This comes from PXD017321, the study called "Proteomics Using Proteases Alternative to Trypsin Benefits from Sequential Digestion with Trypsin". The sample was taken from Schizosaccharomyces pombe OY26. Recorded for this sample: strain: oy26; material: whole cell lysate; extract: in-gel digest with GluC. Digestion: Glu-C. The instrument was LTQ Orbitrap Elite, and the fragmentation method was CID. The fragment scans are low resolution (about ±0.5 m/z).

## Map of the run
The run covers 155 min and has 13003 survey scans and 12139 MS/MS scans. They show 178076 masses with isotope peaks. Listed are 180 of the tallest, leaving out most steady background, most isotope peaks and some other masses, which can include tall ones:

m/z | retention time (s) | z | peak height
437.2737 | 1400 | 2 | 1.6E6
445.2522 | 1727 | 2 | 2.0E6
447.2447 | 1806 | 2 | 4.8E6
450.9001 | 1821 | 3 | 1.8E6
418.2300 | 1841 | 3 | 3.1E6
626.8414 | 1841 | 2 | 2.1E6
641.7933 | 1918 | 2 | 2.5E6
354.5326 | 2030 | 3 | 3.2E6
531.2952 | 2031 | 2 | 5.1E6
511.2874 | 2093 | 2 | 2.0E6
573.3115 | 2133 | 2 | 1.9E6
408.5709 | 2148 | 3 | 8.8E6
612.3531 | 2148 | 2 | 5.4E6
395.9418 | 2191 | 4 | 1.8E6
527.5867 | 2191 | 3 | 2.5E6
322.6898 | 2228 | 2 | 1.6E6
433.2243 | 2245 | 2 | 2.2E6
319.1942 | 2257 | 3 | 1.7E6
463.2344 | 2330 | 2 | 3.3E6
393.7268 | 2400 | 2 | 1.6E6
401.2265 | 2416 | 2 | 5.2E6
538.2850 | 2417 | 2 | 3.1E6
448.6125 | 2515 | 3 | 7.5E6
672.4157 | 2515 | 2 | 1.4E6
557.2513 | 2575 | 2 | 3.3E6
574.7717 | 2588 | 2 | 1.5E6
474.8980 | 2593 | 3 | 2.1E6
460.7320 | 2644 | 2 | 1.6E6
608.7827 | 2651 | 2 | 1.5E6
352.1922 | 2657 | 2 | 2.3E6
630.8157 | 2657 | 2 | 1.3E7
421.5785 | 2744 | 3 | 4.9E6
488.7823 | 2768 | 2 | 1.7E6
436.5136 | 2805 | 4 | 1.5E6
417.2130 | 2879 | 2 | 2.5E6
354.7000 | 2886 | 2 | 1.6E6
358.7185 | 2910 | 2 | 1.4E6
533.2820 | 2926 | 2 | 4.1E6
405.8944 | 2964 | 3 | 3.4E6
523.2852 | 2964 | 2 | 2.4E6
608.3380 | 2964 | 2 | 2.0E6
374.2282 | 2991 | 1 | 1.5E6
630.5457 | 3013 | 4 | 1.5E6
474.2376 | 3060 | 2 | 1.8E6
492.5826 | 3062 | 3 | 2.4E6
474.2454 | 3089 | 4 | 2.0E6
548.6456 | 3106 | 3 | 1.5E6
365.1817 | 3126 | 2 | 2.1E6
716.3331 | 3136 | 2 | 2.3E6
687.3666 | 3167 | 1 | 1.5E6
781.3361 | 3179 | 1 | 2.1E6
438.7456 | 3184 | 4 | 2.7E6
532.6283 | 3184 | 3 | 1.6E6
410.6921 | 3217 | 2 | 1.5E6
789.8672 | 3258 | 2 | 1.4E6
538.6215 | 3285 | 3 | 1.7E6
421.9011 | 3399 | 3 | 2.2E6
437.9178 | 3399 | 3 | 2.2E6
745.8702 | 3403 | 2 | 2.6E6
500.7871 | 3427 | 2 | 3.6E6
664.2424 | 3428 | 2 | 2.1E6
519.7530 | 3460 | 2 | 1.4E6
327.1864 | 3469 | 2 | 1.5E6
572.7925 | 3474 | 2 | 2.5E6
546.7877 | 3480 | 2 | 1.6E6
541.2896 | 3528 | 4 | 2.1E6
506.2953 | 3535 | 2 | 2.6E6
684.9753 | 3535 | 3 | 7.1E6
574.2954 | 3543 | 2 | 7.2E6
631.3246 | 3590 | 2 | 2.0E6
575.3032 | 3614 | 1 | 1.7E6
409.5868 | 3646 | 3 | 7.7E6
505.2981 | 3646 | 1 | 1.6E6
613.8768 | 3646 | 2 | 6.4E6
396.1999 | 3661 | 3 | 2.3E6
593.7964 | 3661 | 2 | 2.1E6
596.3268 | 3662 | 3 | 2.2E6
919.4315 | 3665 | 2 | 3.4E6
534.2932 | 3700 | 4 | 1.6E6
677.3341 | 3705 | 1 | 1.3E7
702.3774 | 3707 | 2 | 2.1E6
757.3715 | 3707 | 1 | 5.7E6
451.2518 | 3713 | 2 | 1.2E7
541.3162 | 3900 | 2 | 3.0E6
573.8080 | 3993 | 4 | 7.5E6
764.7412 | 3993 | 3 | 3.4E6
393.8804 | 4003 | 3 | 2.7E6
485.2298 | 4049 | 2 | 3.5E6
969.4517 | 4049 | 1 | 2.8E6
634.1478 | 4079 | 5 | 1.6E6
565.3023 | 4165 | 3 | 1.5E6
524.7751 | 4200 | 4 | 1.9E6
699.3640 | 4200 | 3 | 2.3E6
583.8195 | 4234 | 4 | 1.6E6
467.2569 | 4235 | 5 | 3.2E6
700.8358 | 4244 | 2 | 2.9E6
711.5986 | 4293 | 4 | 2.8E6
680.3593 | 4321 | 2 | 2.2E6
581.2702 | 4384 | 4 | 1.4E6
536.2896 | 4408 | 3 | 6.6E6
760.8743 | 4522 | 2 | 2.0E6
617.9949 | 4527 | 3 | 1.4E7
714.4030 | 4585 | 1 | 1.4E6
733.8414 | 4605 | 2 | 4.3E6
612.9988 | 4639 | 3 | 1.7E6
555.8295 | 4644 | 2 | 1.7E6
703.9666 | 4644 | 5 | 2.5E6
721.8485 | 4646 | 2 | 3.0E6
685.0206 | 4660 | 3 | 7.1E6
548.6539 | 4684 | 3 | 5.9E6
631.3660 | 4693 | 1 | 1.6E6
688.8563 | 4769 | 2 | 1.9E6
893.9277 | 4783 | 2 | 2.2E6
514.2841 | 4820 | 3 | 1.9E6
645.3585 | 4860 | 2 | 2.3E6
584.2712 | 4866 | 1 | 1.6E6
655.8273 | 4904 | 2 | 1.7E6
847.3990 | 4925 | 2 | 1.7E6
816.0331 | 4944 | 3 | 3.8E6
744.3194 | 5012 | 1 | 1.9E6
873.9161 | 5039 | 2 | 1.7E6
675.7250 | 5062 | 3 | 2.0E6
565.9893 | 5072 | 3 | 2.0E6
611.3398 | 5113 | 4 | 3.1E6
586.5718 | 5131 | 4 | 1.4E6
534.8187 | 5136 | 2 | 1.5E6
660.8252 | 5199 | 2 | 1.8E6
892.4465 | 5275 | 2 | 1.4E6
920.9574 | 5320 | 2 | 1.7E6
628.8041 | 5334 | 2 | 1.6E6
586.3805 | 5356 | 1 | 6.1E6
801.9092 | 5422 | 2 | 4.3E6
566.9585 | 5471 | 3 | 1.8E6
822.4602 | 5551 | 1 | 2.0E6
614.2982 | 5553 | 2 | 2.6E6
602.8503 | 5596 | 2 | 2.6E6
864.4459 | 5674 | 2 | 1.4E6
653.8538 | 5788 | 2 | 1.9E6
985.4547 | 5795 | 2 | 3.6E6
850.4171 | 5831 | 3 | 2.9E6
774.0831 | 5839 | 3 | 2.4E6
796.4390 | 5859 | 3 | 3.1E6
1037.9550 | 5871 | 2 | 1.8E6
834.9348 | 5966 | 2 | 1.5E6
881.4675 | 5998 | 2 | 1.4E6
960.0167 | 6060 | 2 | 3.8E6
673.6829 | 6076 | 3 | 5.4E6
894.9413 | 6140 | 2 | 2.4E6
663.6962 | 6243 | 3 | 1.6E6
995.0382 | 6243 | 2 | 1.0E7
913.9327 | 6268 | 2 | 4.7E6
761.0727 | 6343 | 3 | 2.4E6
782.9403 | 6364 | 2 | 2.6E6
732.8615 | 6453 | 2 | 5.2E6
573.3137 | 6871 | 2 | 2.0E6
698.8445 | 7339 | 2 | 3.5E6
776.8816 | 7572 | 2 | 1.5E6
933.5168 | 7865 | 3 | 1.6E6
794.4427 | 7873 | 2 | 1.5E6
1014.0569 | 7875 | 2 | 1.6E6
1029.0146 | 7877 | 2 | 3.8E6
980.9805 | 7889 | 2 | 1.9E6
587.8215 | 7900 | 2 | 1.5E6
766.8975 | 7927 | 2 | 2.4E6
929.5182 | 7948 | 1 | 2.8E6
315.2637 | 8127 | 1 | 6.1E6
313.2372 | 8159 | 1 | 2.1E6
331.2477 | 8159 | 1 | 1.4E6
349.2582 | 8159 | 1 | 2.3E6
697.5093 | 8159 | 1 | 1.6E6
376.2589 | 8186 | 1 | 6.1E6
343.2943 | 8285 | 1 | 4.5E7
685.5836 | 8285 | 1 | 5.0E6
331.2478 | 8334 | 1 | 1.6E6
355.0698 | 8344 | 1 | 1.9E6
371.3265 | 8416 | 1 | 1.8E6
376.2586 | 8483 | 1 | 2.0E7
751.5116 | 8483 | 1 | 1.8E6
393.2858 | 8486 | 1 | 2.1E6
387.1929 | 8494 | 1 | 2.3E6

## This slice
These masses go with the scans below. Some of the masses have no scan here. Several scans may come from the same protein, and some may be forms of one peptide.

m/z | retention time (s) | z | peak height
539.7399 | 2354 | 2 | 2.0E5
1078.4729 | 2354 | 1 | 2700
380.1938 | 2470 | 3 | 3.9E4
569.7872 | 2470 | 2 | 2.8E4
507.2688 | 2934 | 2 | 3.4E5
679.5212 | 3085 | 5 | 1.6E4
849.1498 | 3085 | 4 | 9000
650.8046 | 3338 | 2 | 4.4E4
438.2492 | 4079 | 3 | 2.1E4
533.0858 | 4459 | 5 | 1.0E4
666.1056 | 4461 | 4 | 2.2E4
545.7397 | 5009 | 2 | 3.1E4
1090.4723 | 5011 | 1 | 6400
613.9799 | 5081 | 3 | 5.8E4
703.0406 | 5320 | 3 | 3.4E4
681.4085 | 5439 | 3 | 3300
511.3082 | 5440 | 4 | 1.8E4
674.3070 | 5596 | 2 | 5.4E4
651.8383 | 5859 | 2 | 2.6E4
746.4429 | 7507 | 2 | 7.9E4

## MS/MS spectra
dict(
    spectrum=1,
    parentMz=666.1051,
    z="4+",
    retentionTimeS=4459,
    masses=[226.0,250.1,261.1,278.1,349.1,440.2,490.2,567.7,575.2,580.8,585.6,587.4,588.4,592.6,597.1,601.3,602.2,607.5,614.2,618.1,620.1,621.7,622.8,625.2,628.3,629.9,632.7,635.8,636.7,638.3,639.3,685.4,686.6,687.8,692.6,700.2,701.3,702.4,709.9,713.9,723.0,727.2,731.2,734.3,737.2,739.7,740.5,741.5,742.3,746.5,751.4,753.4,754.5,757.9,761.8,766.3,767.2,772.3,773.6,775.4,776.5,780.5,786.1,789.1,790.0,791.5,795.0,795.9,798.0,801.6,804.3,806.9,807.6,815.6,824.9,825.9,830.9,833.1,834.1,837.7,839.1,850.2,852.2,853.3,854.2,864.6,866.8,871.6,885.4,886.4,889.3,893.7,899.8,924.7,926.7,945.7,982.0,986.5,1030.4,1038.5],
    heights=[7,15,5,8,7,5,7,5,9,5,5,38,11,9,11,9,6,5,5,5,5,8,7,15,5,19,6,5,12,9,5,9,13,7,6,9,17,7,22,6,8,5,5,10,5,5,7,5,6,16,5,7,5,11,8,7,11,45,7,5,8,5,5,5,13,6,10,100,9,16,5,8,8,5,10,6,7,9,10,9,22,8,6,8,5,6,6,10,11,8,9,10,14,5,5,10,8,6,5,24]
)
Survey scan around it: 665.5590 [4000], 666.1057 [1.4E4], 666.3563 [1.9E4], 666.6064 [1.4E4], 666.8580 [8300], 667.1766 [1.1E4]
Candidate sequences:
1. NYAWLRKTDDSKAVQLANPKTLE | 99%
Source protein: Phenylalanine--tRNA ligase beta subunit (frs1, O42849)
Assignments: 490.2 (y4); 587.4 (y5); 701.3 (y6); 772.3 (y7); 885.4 (y8); 592.6 (y11++); 700.2 (y13++); 757.9 (y14++); 709.9 (y19+++); 795.9 (y21+++); 278.1 (b2); 349.1 (b3); 804.3 (b6); 824.9 (b14++); 889.3 (b15++); 945.7 (b16++); 1038.5 (b18++); 250.1 (a2); 588.4 (y5 13C); 702.4 (y6 13C); 886.4 (y8 13C)

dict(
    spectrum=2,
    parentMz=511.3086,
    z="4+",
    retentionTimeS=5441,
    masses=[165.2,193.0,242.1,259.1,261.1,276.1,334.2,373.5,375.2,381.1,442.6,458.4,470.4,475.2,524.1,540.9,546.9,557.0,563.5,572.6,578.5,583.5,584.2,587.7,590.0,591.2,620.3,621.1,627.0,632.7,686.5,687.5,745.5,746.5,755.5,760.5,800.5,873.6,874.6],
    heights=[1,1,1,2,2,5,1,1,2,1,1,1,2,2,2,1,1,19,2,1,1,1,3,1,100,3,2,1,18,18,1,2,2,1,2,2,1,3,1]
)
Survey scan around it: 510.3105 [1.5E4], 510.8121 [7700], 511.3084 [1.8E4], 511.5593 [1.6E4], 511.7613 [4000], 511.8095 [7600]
Candidate sequences:
1. FQVVRSSLLPGILKTVRE | 99%
Source protein: Phenylalanine--tRNA ligase beta subunit (frs1, O42849)
Assignments: 563.5 (y10++); 557.0 (y15+++); 590.0 (y16+++); 276.1 (b2); 259.1 (b2-NH3); 632.7 (y17+++ or b17+++)

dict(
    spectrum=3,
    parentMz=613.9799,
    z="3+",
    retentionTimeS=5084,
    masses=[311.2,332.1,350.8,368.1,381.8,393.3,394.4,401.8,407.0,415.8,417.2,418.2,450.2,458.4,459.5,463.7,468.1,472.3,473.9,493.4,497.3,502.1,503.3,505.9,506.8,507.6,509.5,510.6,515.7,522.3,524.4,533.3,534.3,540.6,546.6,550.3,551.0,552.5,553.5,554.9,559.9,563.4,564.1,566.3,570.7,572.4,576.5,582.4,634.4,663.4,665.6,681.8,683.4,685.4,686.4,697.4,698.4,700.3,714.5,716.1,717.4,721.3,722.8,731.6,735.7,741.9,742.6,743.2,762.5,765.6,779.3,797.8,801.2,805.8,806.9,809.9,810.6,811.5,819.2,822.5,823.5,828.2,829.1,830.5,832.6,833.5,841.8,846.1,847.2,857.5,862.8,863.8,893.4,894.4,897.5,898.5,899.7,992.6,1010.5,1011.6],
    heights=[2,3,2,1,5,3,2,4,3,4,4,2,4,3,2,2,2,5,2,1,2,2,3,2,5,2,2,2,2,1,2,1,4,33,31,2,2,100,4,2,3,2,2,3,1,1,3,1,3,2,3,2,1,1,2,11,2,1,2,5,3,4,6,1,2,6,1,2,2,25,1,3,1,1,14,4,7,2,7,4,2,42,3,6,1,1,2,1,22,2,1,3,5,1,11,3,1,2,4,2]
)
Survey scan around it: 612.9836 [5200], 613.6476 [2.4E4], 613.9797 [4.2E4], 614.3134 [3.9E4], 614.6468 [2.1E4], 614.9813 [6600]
Candidate sequences:
1. LAPLDSHLVATSTTFHE with an M+1 precursor | 99%
Source protein: Probable alpha-1,2-galactosyltransferase gmh2 (gmh2, Q09681)
Assignments: 634.4 (y5); 721.3 (y6); 822.5 (y7); 893.4 (y8); 722.8 (y13++); 828.2 (y15++); 552.5 (y15+++); 509.5 (b10++); 559.9 (b11++); 823.5 (y7 13C); 894.4 (y8 13C)

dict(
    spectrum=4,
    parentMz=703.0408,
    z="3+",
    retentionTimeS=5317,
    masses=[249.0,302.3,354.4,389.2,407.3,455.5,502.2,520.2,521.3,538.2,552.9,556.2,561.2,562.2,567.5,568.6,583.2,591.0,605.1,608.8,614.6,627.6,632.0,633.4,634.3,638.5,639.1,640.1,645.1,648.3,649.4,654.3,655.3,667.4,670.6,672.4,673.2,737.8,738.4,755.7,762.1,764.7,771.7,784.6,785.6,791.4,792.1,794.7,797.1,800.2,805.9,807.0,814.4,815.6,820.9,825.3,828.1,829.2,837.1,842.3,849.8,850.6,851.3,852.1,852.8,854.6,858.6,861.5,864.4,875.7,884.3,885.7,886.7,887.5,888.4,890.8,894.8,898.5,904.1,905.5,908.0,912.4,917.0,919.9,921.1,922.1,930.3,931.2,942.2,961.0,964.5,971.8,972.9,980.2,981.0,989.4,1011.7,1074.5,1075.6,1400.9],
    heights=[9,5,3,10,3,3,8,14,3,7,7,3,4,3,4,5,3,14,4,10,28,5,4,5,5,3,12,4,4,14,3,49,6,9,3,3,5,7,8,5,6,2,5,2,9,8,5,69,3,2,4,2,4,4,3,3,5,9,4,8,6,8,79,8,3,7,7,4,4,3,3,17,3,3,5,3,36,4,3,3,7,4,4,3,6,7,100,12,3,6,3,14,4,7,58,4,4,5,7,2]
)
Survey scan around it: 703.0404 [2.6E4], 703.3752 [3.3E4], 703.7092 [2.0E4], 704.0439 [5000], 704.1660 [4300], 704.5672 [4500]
Candidate sequences:
1. KFVWEPSTVKSNAILSATE | 99%
Source protein: Probable T-complex protein 1 subunit eta (cct7, P87153)
Assignments: 249.0 (y2); 520.2 (y5); 633.4 (y6); 905.5 (y9); 561.2 (b4); 1074.5 (b9); 794.7 (b14++); 851.3 (b15++); 894.8 (b16++); 930.3 (b17++); 654.3 (b18+++); 389.2 (y4-H2O); 785.6 (b14-H2O++); 885.7 (b16-H2O++); 614.6 (b17-H2O+++); 591.0 (b16-H2O+++ or b16-NH3+++); 608.8 (y12-H2O++ or y12-NH3++); 521.3 (y5 13C)

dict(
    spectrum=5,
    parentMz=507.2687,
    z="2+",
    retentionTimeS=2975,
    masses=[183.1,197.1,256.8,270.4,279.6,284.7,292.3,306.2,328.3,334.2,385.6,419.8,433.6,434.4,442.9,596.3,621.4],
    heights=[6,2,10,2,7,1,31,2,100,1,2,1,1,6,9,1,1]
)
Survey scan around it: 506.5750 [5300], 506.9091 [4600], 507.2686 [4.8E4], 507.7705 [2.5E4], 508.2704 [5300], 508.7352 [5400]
Candidate sequences: none found

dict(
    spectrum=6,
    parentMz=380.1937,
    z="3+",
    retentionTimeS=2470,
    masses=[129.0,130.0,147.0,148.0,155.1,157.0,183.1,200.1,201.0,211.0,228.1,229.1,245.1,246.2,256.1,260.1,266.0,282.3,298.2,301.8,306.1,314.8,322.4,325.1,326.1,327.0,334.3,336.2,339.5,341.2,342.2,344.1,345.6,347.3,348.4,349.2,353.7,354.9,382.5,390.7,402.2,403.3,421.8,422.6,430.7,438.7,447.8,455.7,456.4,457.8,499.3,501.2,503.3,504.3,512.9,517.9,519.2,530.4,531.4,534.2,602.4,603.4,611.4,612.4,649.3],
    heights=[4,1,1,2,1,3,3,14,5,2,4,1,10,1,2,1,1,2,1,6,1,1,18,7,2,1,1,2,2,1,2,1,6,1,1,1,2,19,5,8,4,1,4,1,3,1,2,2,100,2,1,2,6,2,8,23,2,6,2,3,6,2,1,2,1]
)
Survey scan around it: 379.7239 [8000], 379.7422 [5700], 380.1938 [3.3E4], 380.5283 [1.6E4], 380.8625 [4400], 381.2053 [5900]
Candidate sequences:
1. NIMQAAKHPE | 99%
Source protein: Probable mitochondrial pyruvate carrier 1 (mpc1, O74847)
Assignments: 245.1 (y2); 390.7 (y7++); 456.4 (y8++); 512.9 (y9++); 228.1 (b2); 211.0 (b2-NH3); 200.1 (a2)

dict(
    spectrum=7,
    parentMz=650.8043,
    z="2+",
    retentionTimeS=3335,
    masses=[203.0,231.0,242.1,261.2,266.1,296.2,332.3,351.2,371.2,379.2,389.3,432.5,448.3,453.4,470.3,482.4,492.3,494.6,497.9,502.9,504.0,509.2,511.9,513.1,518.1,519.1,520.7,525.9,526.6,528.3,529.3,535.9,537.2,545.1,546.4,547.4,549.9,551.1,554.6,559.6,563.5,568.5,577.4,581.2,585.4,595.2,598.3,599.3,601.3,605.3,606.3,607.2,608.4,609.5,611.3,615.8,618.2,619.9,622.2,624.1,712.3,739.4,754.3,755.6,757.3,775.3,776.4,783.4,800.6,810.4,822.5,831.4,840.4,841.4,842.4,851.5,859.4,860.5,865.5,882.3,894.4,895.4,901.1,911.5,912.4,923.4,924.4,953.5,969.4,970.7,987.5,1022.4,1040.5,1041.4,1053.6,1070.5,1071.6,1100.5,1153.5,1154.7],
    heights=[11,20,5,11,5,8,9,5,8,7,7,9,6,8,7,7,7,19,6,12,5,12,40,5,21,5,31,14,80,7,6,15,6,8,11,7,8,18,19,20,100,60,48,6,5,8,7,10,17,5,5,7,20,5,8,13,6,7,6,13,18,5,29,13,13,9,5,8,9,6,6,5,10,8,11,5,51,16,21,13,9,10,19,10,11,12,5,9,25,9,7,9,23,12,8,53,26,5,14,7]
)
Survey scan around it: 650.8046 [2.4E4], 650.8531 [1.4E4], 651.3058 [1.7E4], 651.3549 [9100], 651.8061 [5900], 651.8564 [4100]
Candidate sequences:
1. TETSQDIHQLE | 99%
Source protein: Uncharacterized RNA-binding protein C25G10.01 (SPAC25G10.01, Q10422)
Assignments: 261.2 (y2); 389.3 (y3); 754.3 (y6); 882.3 (y7); 969.4 (y8); 1070.5 (y9); 535.9 (y9++); 231.0 (b2); 332.3 (b3); 775.3 (b7); 912.4 (b8); 1040.5 (b9); 520.7 (b9++); 1153.5 (b10); 577.4 (b10++); 371.2 (y3-H2O); 622.2 (y5-NH3); 757.3 (b7-H2O); 894.4 (b8-H2O); 895.4 (b8-NH3); 1022.4 (b9-H2O); 203.0 (a2); 776.4 (b7 13C); 1041.4 (b9 13C); 1071.6 (y9 13C); 1154.7 (b10 13C)

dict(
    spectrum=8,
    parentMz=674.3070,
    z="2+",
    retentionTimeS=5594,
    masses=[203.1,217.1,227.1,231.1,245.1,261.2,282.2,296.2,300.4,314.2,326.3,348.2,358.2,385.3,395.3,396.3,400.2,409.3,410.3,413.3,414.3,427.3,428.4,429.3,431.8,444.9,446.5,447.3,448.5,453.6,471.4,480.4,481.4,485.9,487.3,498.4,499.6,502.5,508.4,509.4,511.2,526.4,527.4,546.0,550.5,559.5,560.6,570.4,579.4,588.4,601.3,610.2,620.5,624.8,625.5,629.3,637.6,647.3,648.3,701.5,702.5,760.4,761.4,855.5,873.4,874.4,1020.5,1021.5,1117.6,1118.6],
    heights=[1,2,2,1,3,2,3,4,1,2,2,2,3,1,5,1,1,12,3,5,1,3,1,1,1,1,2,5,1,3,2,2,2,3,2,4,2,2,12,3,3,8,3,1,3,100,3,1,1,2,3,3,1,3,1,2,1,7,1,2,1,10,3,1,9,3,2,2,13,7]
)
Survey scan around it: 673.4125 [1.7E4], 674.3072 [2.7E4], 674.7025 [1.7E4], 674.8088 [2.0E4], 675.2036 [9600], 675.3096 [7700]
Candidate sequences:
1. VMPFILC[Carbamidomethyl]SHDE | 99%
Source protein: Phenylalanine--tRNA ligase beta subunit (frs1, O42849)
Assignments: 487.3 (y4); 647.3 (y5); 760.4 (y6); 873.4 (y7); 1117.6 (y9); 559.5 (y9++); 624.8 (y10++); 588.4 (b5); 245.1 (y2-H2O); 447.3 (a4); 648.3 (y5 13C); 761.4 (y6 13C); 874.4 (y7 13C); 1118.6 (y9 13C)

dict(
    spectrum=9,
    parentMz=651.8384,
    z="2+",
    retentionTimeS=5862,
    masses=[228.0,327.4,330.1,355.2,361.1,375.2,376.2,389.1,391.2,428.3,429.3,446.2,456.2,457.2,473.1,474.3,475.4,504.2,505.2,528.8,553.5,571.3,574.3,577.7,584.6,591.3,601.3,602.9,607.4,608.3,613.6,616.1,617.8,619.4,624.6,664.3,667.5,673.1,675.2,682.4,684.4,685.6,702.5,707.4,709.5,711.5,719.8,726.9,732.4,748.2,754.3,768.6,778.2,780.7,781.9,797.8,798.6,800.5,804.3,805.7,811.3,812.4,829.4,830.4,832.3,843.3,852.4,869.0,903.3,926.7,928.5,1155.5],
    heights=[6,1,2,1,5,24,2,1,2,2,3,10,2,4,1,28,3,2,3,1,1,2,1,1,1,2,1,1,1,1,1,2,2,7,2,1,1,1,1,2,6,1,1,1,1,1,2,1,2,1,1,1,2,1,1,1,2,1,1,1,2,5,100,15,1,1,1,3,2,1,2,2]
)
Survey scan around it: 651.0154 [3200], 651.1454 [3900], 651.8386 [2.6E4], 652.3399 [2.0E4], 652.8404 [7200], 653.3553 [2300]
Candidate sequences:
1. INFVPLNQTQE | 99%
Source protein: Phenylalanine--tRNA ligase beta subunit (frs1, O42849)
Assignments: 505.2 (y4); 619.4 (y5); 829.4 (y7); 928.5 (y8); 228.0 (b2); 375.2 (b3); 474.3 (b4); 684.4 (b6); 812.4 (y7-NH3); 457.2 (b4-NH3); 446.2 (a4); 376.2 (b3 13C); 475.4 (b4 13C); 830.4 (y7 13C)

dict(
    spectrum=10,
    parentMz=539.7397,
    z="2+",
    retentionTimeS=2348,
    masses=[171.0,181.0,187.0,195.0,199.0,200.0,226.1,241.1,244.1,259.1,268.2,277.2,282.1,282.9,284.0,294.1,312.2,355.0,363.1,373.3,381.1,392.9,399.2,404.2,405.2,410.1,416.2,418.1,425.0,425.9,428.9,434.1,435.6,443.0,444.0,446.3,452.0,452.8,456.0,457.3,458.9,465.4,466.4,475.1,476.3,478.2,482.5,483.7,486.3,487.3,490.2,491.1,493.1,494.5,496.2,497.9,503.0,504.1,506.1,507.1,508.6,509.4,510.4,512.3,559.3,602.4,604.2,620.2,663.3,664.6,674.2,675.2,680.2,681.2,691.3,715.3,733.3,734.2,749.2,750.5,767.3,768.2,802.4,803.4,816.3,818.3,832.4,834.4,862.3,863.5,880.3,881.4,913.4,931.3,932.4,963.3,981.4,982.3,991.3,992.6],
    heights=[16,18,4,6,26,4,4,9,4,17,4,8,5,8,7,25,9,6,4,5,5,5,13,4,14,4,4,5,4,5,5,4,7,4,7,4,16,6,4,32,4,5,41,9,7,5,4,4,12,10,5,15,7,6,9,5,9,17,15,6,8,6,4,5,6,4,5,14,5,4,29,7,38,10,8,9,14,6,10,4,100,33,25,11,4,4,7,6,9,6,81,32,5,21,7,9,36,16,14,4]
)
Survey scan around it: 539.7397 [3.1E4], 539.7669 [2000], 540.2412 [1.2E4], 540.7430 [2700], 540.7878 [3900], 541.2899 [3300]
Candidate sequences:
1. PTISC[Carbamidomethyl]DKEE | 99%
Source protein: Phenylalanine--tRNA ligase beta subunit (frs1, O42849)
Assignments: 277.2 (y2); 405.2 (y3); 680.2 (y5); 767.3 (y6); 880.3 (y7); 981.4 (y8); 491.1 (y8++); 199.0 (b2); 312.2 (b3); 399.2 (b4); 559.3 (b5); 674.2 (b6); 802.4 (b7); 931.3 (b8); 466.4 (b8++); 259.1 (y2-H2O); 749.2 (y6-H2O); 862.3 (y7-H2O); 181.0 (b2-H2O); 294.1 (b3-H2O); 381.1 (b4-H2O); 913.4 (b8-H2O); 675.2 (b6 13C); 681.2 (y5 13C); 768.2 (y6 13C); 803.4 (b7 13C); 863.5 (y7-H2O 13C); 881.4 (y7 13C); 932.4 (b8 13C); 982.3 (y8 13C)

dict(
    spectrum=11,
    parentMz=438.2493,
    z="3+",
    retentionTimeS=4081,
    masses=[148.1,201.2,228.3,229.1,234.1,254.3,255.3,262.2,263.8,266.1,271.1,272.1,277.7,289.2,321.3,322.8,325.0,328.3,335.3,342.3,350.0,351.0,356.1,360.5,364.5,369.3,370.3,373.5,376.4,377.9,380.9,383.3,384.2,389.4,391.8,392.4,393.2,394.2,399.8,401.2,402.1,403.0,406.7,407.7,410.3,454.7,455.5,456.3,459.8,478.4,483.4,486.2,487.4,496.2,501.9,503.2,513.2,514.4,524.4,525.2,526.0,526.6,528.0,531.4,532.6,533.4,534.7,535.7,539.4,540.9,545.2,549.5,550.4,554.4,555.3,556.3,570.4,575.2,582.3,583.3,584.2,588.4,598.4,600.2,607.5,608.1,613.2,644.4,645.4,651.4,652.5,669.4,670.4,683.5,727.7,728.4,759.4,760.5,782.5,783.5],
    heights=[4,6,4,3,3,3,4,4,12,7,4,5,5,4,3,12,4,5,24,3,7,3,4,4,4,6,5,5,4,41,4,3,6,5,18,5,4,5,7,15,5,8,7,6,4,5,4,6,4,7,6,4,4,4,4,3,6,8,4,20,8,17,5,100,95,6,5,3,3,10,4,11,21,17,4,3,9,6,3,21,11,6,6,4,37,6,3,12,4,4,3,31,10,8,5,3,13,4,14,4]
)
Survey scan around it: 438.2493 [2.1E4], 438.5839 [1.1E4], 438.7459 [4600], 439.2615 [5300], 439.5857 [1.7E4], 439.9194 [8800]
Candidate sequences:
1. VNRLADIIRNE | 99%
Source protein: Phenylalanine--tRNA ligase beta subunit (frs1, O42849)
Assignments: 148.1 (y1); 531.4 (y4); 644.4 (y5); 322.8 (y5++); 759.4 (y6); 550.4 (y9++); 607.5 (y10++); 483.4 (b4); 554.4 (b5); 669.4 (b6); 335.3 (b6++); 782.5 (b7); 391.8 (b7++); 526.6 (b9++); 583.3 (b10++); 401.2 (y3-NH3); 342.3 (a3); 402.1 (y3-NH3 13C); 555.3 (b5 13C); 645.4 (y5 13C); 670.4 (b6 13C); 760.5 (y6 13C); 783.5 (b7 13C)

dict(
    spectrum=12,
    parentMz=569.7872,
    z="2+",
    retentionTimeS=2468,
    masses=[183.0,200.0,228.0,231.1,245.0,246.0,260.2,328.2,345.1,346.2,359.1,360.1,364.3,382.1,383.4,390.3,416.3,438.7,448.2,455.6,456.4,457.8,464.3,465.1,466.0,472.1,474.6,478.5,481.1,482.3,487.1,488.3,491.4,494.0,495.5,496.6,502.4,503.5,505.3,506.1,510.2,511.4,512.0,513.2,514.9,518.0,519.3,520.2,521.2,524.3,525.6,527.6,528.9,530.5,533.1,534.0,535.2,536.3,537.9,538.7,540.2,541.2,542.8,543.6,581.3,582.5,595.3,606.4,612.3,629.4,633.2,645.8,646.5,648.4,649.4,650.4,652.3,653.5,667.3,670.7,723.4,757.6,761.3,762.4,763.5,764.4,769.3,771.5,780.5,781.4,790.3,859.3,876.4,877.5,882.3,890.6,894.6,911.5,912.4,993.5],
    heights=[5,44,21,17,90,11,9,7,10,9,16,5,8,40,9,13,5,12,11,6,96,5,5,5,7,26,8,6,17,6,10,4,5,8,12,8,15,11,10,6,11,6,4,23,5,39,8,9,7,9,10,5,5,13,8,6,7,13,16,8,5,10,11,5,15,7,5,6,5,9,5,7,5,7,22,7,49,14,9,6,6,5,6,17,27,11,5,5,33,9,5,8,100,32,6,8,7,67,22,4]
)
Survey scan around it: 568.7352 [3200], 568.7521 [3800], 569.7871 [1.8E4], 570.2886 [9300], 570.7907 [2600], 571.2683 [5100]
The same neutral mass as scan 6, at another charge and at about the same time. The peaks in common include that scan's b2, y2 and y8++.
Candidate sequences:
1. NIMQAAKHPE | 99%
Source protein: Probable mitochondrial pyruvate carrier 1 (mpc1, O74847)
Assignments: 245.0 (y2); 382.1 (y3); 510.2 (y4); 581.3 (y5); 652.3 (y6); 780.5 (y7); 911.5 (y8); 456.4 (y8++); 228.0 (b2); 359.1 (b3); 487.1 (b4); 629.4 (b6); 762.4 (y7-H2O); 540.2 (b5-H2O); 541.2 (b5-NH3); 612.3 (b6-NH3); 876.4 (b8-H2O); 200.0 (a2); 360.1 (b3 13C); 488.3 (b4 13C); 653.5 (y6 13C); 781.4 (y7 13C); 877.5 (b8-H2O 13C); 912.4 (y8 13C)

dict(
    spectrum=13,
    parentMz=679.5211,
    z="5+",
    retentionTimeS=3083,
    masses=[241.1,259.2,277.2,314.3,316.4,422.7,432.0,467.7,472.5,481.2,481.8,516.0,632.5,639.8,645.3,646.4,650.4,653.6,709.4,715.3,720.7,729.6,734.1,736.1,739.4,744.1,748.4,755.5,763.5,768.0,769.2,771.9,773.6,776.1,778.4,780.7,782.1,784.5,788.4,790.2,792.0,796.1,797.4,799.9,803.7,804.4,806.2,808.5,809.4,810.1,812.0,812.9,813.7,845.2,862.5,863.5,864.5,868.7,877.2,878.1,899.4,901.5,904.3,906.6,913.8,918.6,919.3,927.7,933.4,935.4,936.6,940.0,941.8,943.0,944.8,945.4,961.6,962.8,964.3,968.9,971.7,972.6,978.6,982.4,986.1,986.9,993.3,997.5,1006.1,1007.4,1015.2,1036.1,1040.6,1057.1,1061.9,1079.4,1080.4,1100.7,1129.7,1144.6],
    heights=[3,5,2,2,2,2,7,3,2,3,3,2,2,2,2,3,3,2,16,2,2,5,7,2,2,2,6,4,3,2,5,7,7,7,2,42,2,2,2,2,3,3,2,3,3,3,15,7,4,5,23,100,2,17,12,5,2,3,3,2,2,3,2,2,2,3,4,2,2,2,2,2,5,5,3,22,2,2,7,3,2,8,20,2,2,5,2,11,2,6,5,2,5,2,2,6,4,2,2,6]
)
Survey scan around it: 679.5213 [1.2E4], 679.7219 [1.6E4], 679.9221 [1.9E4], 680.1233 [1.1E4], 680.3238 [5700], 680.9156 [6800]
Candidate sequences:
1. TEKTADTDVSSTEPVKRQKTADVNDDVGEEE | 90%
Source protein: General transcriptional corepressor ssn6 (ssn6, O60184)
Assignments: 812.0 (y22+++); 646.4 (b6); 862.5 (b8); 978.6 (b18-H2O++); 863.5 (b8 13C)

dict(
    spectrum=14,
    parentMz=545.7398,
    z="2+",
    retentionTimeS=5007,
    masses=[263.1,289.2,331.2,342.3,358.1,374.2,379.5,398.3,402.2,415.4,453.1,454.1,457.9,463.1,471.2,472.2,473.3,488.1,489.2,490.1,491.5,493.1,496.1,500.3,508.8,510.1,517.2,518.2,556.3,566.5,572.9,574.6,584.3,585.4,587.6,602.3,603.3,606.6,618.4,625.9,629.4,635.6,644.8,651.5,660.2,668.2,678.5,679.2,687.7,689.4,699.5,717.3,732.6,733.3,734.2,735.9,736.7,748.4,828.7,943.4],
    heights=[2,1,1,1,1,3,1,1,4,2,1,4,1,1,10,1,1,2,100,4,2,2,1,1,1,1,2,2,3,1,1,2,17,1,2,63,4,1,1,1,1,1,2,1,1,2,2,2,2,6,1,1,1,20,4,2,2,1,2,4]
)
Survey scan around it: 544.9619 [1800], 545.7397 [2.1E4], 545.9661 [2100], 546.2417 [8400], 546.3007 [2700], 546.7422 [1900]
Candidate sequences:
1. AC[Carbamidomethyl]GLSLPEDE | 99%
Source protein: Phenylalanine--tRNA ligase beta subunit (frs1, O42849)
Assignments: 263.1 (y2); 602.3 (y5); 689.4 (y6); 402.2 (b4); 943.4 (b9); 471.2 (b5-H2O); 489.2 (y4 or b5); 584.3 (b6-H2O or y5-H2O); 472.2 (b5-H2O 13C); 603.3 (y5 13C)

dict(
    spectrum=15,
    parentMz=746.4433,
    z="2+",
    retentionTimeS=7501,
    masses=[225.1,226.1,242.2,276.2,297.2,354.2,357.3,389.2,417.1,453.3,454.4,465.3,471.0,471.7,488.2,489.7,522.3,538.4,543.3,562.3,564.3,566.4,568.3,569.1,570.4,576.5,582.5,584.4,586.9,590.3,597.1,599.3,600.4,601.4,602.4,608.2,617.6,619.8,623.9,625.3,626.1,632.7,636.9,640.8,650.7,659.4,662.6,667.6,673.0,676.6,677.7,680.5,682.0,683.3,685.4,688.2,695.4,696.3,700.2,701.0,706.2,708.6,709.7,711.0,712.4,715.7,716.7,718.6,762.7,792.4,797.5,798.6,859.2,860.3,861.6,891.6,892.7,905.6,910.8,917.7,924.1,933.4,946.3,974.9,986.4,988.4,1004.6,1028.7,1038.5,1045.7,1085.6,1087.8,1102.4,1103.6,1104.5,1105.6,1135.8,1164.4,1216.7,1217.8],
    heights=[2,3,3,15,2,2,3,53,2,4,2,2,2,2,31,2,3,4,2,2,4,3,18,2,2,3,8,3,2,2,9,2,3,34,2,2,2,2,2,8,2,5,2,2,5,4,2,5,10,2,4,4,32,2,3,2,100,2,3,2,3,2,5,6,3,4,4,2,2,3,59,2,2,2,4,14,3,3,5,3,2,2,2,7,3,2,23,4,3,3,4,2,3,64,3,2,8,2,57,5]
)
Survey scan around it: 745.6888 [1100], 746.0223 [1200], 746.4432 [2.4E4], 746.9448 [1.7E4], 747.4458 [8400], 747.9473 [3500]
Candidate sequences:
1. [Acetyl]-SLGGPQIPVIVLKE | 99%
Source protein: Probable T-complex protein 1 subunit eta (cct7, P87153)
Assignments: 276.2 (y2); 389.2 (y3); 488.2 (y4); 601.4 (y5); 797.5 (y7); 910.8 (y8); 1135.8 (y10); 568.3 (y10++); 597.1 (y11++); 625.3 (y12++); 682.0 (y13++); 357.3 (b4); 582.5 (b6); 695.4 (b7); 792.4 (b8); 891.6 (b9); 1004.6 (b10); 1103.6 (b11); 1216.7 (b12); 584.4 (y5-NH3); 225.1 (b2-H2O); 564.3 (b6-H2O); 1085.6 (b11-H2O); 673.0 (b13++ or y13-H2O++); 602.4 (y5 13C); 696.3 (b7 13C); 798.6 (y7 13C); 1104.5 (b11 13C); 1217.8 (b12 13C)

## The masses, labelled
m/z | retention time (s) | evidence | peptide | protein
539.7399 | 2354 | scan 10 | PTISC[Carbamidomethyl]DKEE | frs1
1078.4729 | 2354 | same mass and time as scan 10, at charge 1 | PTISC[Carbamidomethyl]DKEE | frs1
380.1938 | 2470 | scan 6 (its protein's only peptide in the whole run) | NIMQAAKHPE | mpc1 (rests on one peptide)
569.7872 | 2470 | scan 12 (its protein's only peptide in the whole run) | NIMQAAKHPE | mpc1 (rests on one peptide)
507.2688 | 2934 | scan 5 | unassigned | -
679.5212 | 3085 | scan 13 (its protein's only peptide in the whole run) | TEKTADTDVSSTEPVKRQKTADVNDDVGEEE | ssn6 (rests on one peptide)
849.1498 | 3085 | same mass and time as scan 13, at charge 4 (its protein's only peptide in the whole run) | TEKTADTDVSSTEPVKRQKTADVNDDVGEEE | ssn6 (rests on one peptide)
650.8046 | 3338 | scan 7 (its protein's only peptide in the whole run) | TETSQDIHQLE | SPAC25G10.01 (rests on one peptide)
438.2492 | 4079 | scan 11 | VNRLADIIRNE | frs1
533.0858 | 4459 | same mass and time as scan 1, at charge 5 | NYAWLRKTDDSKAVQLANPKTLE | frs1
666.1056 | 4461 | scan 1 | NYAWLRKTDDSKAVQLANPKTLE | frs1
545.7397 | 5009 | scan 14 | AC[Carbamidomethyl]GLSLPEDE | frs1
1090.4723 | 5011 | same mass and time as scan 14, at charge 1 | AC[Carbamidomethyl]GLSLPEDE | frs1
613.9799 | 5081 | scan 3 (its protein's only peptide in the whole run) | LAPLDSHLVATSTTFHE with an M+1 precursor | gmh2 (rests on one peptide)
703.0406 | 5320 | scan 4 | KFVWEPSTVKSNAILSATE | cct7
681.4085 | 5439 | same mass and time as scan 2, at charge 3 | FQVVRSSLLPGILKTVRE | frs1
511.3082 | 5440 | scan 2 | FQVVRSSLLPGILKTVRE | frs1
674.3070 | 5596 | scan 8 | VMPFILC[Carbamidomethyl]SHDE | frs1
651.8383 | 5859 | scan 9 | INFVPLNQTQE | frs1
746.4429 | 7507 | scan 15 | [Acetyl]-SLGGPQIPVIVLKE | cct7

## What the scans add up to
- Scans 1, 2, 8, 9, 10, 11 and 14: 7 peptides of Phenylalanine--tRNA ligase beta subunit (frs1, O42849). These scans cover residues 2-10, 168-178, 305-314, 383-393 and 402-453 of its 589 residues.
- Scans 4 and 15: 2 peptides of Probable T-complex protein 1 subunit eta (cct7, P87153). These scans cover residues 2-15 and 495-513 of its 558 residues.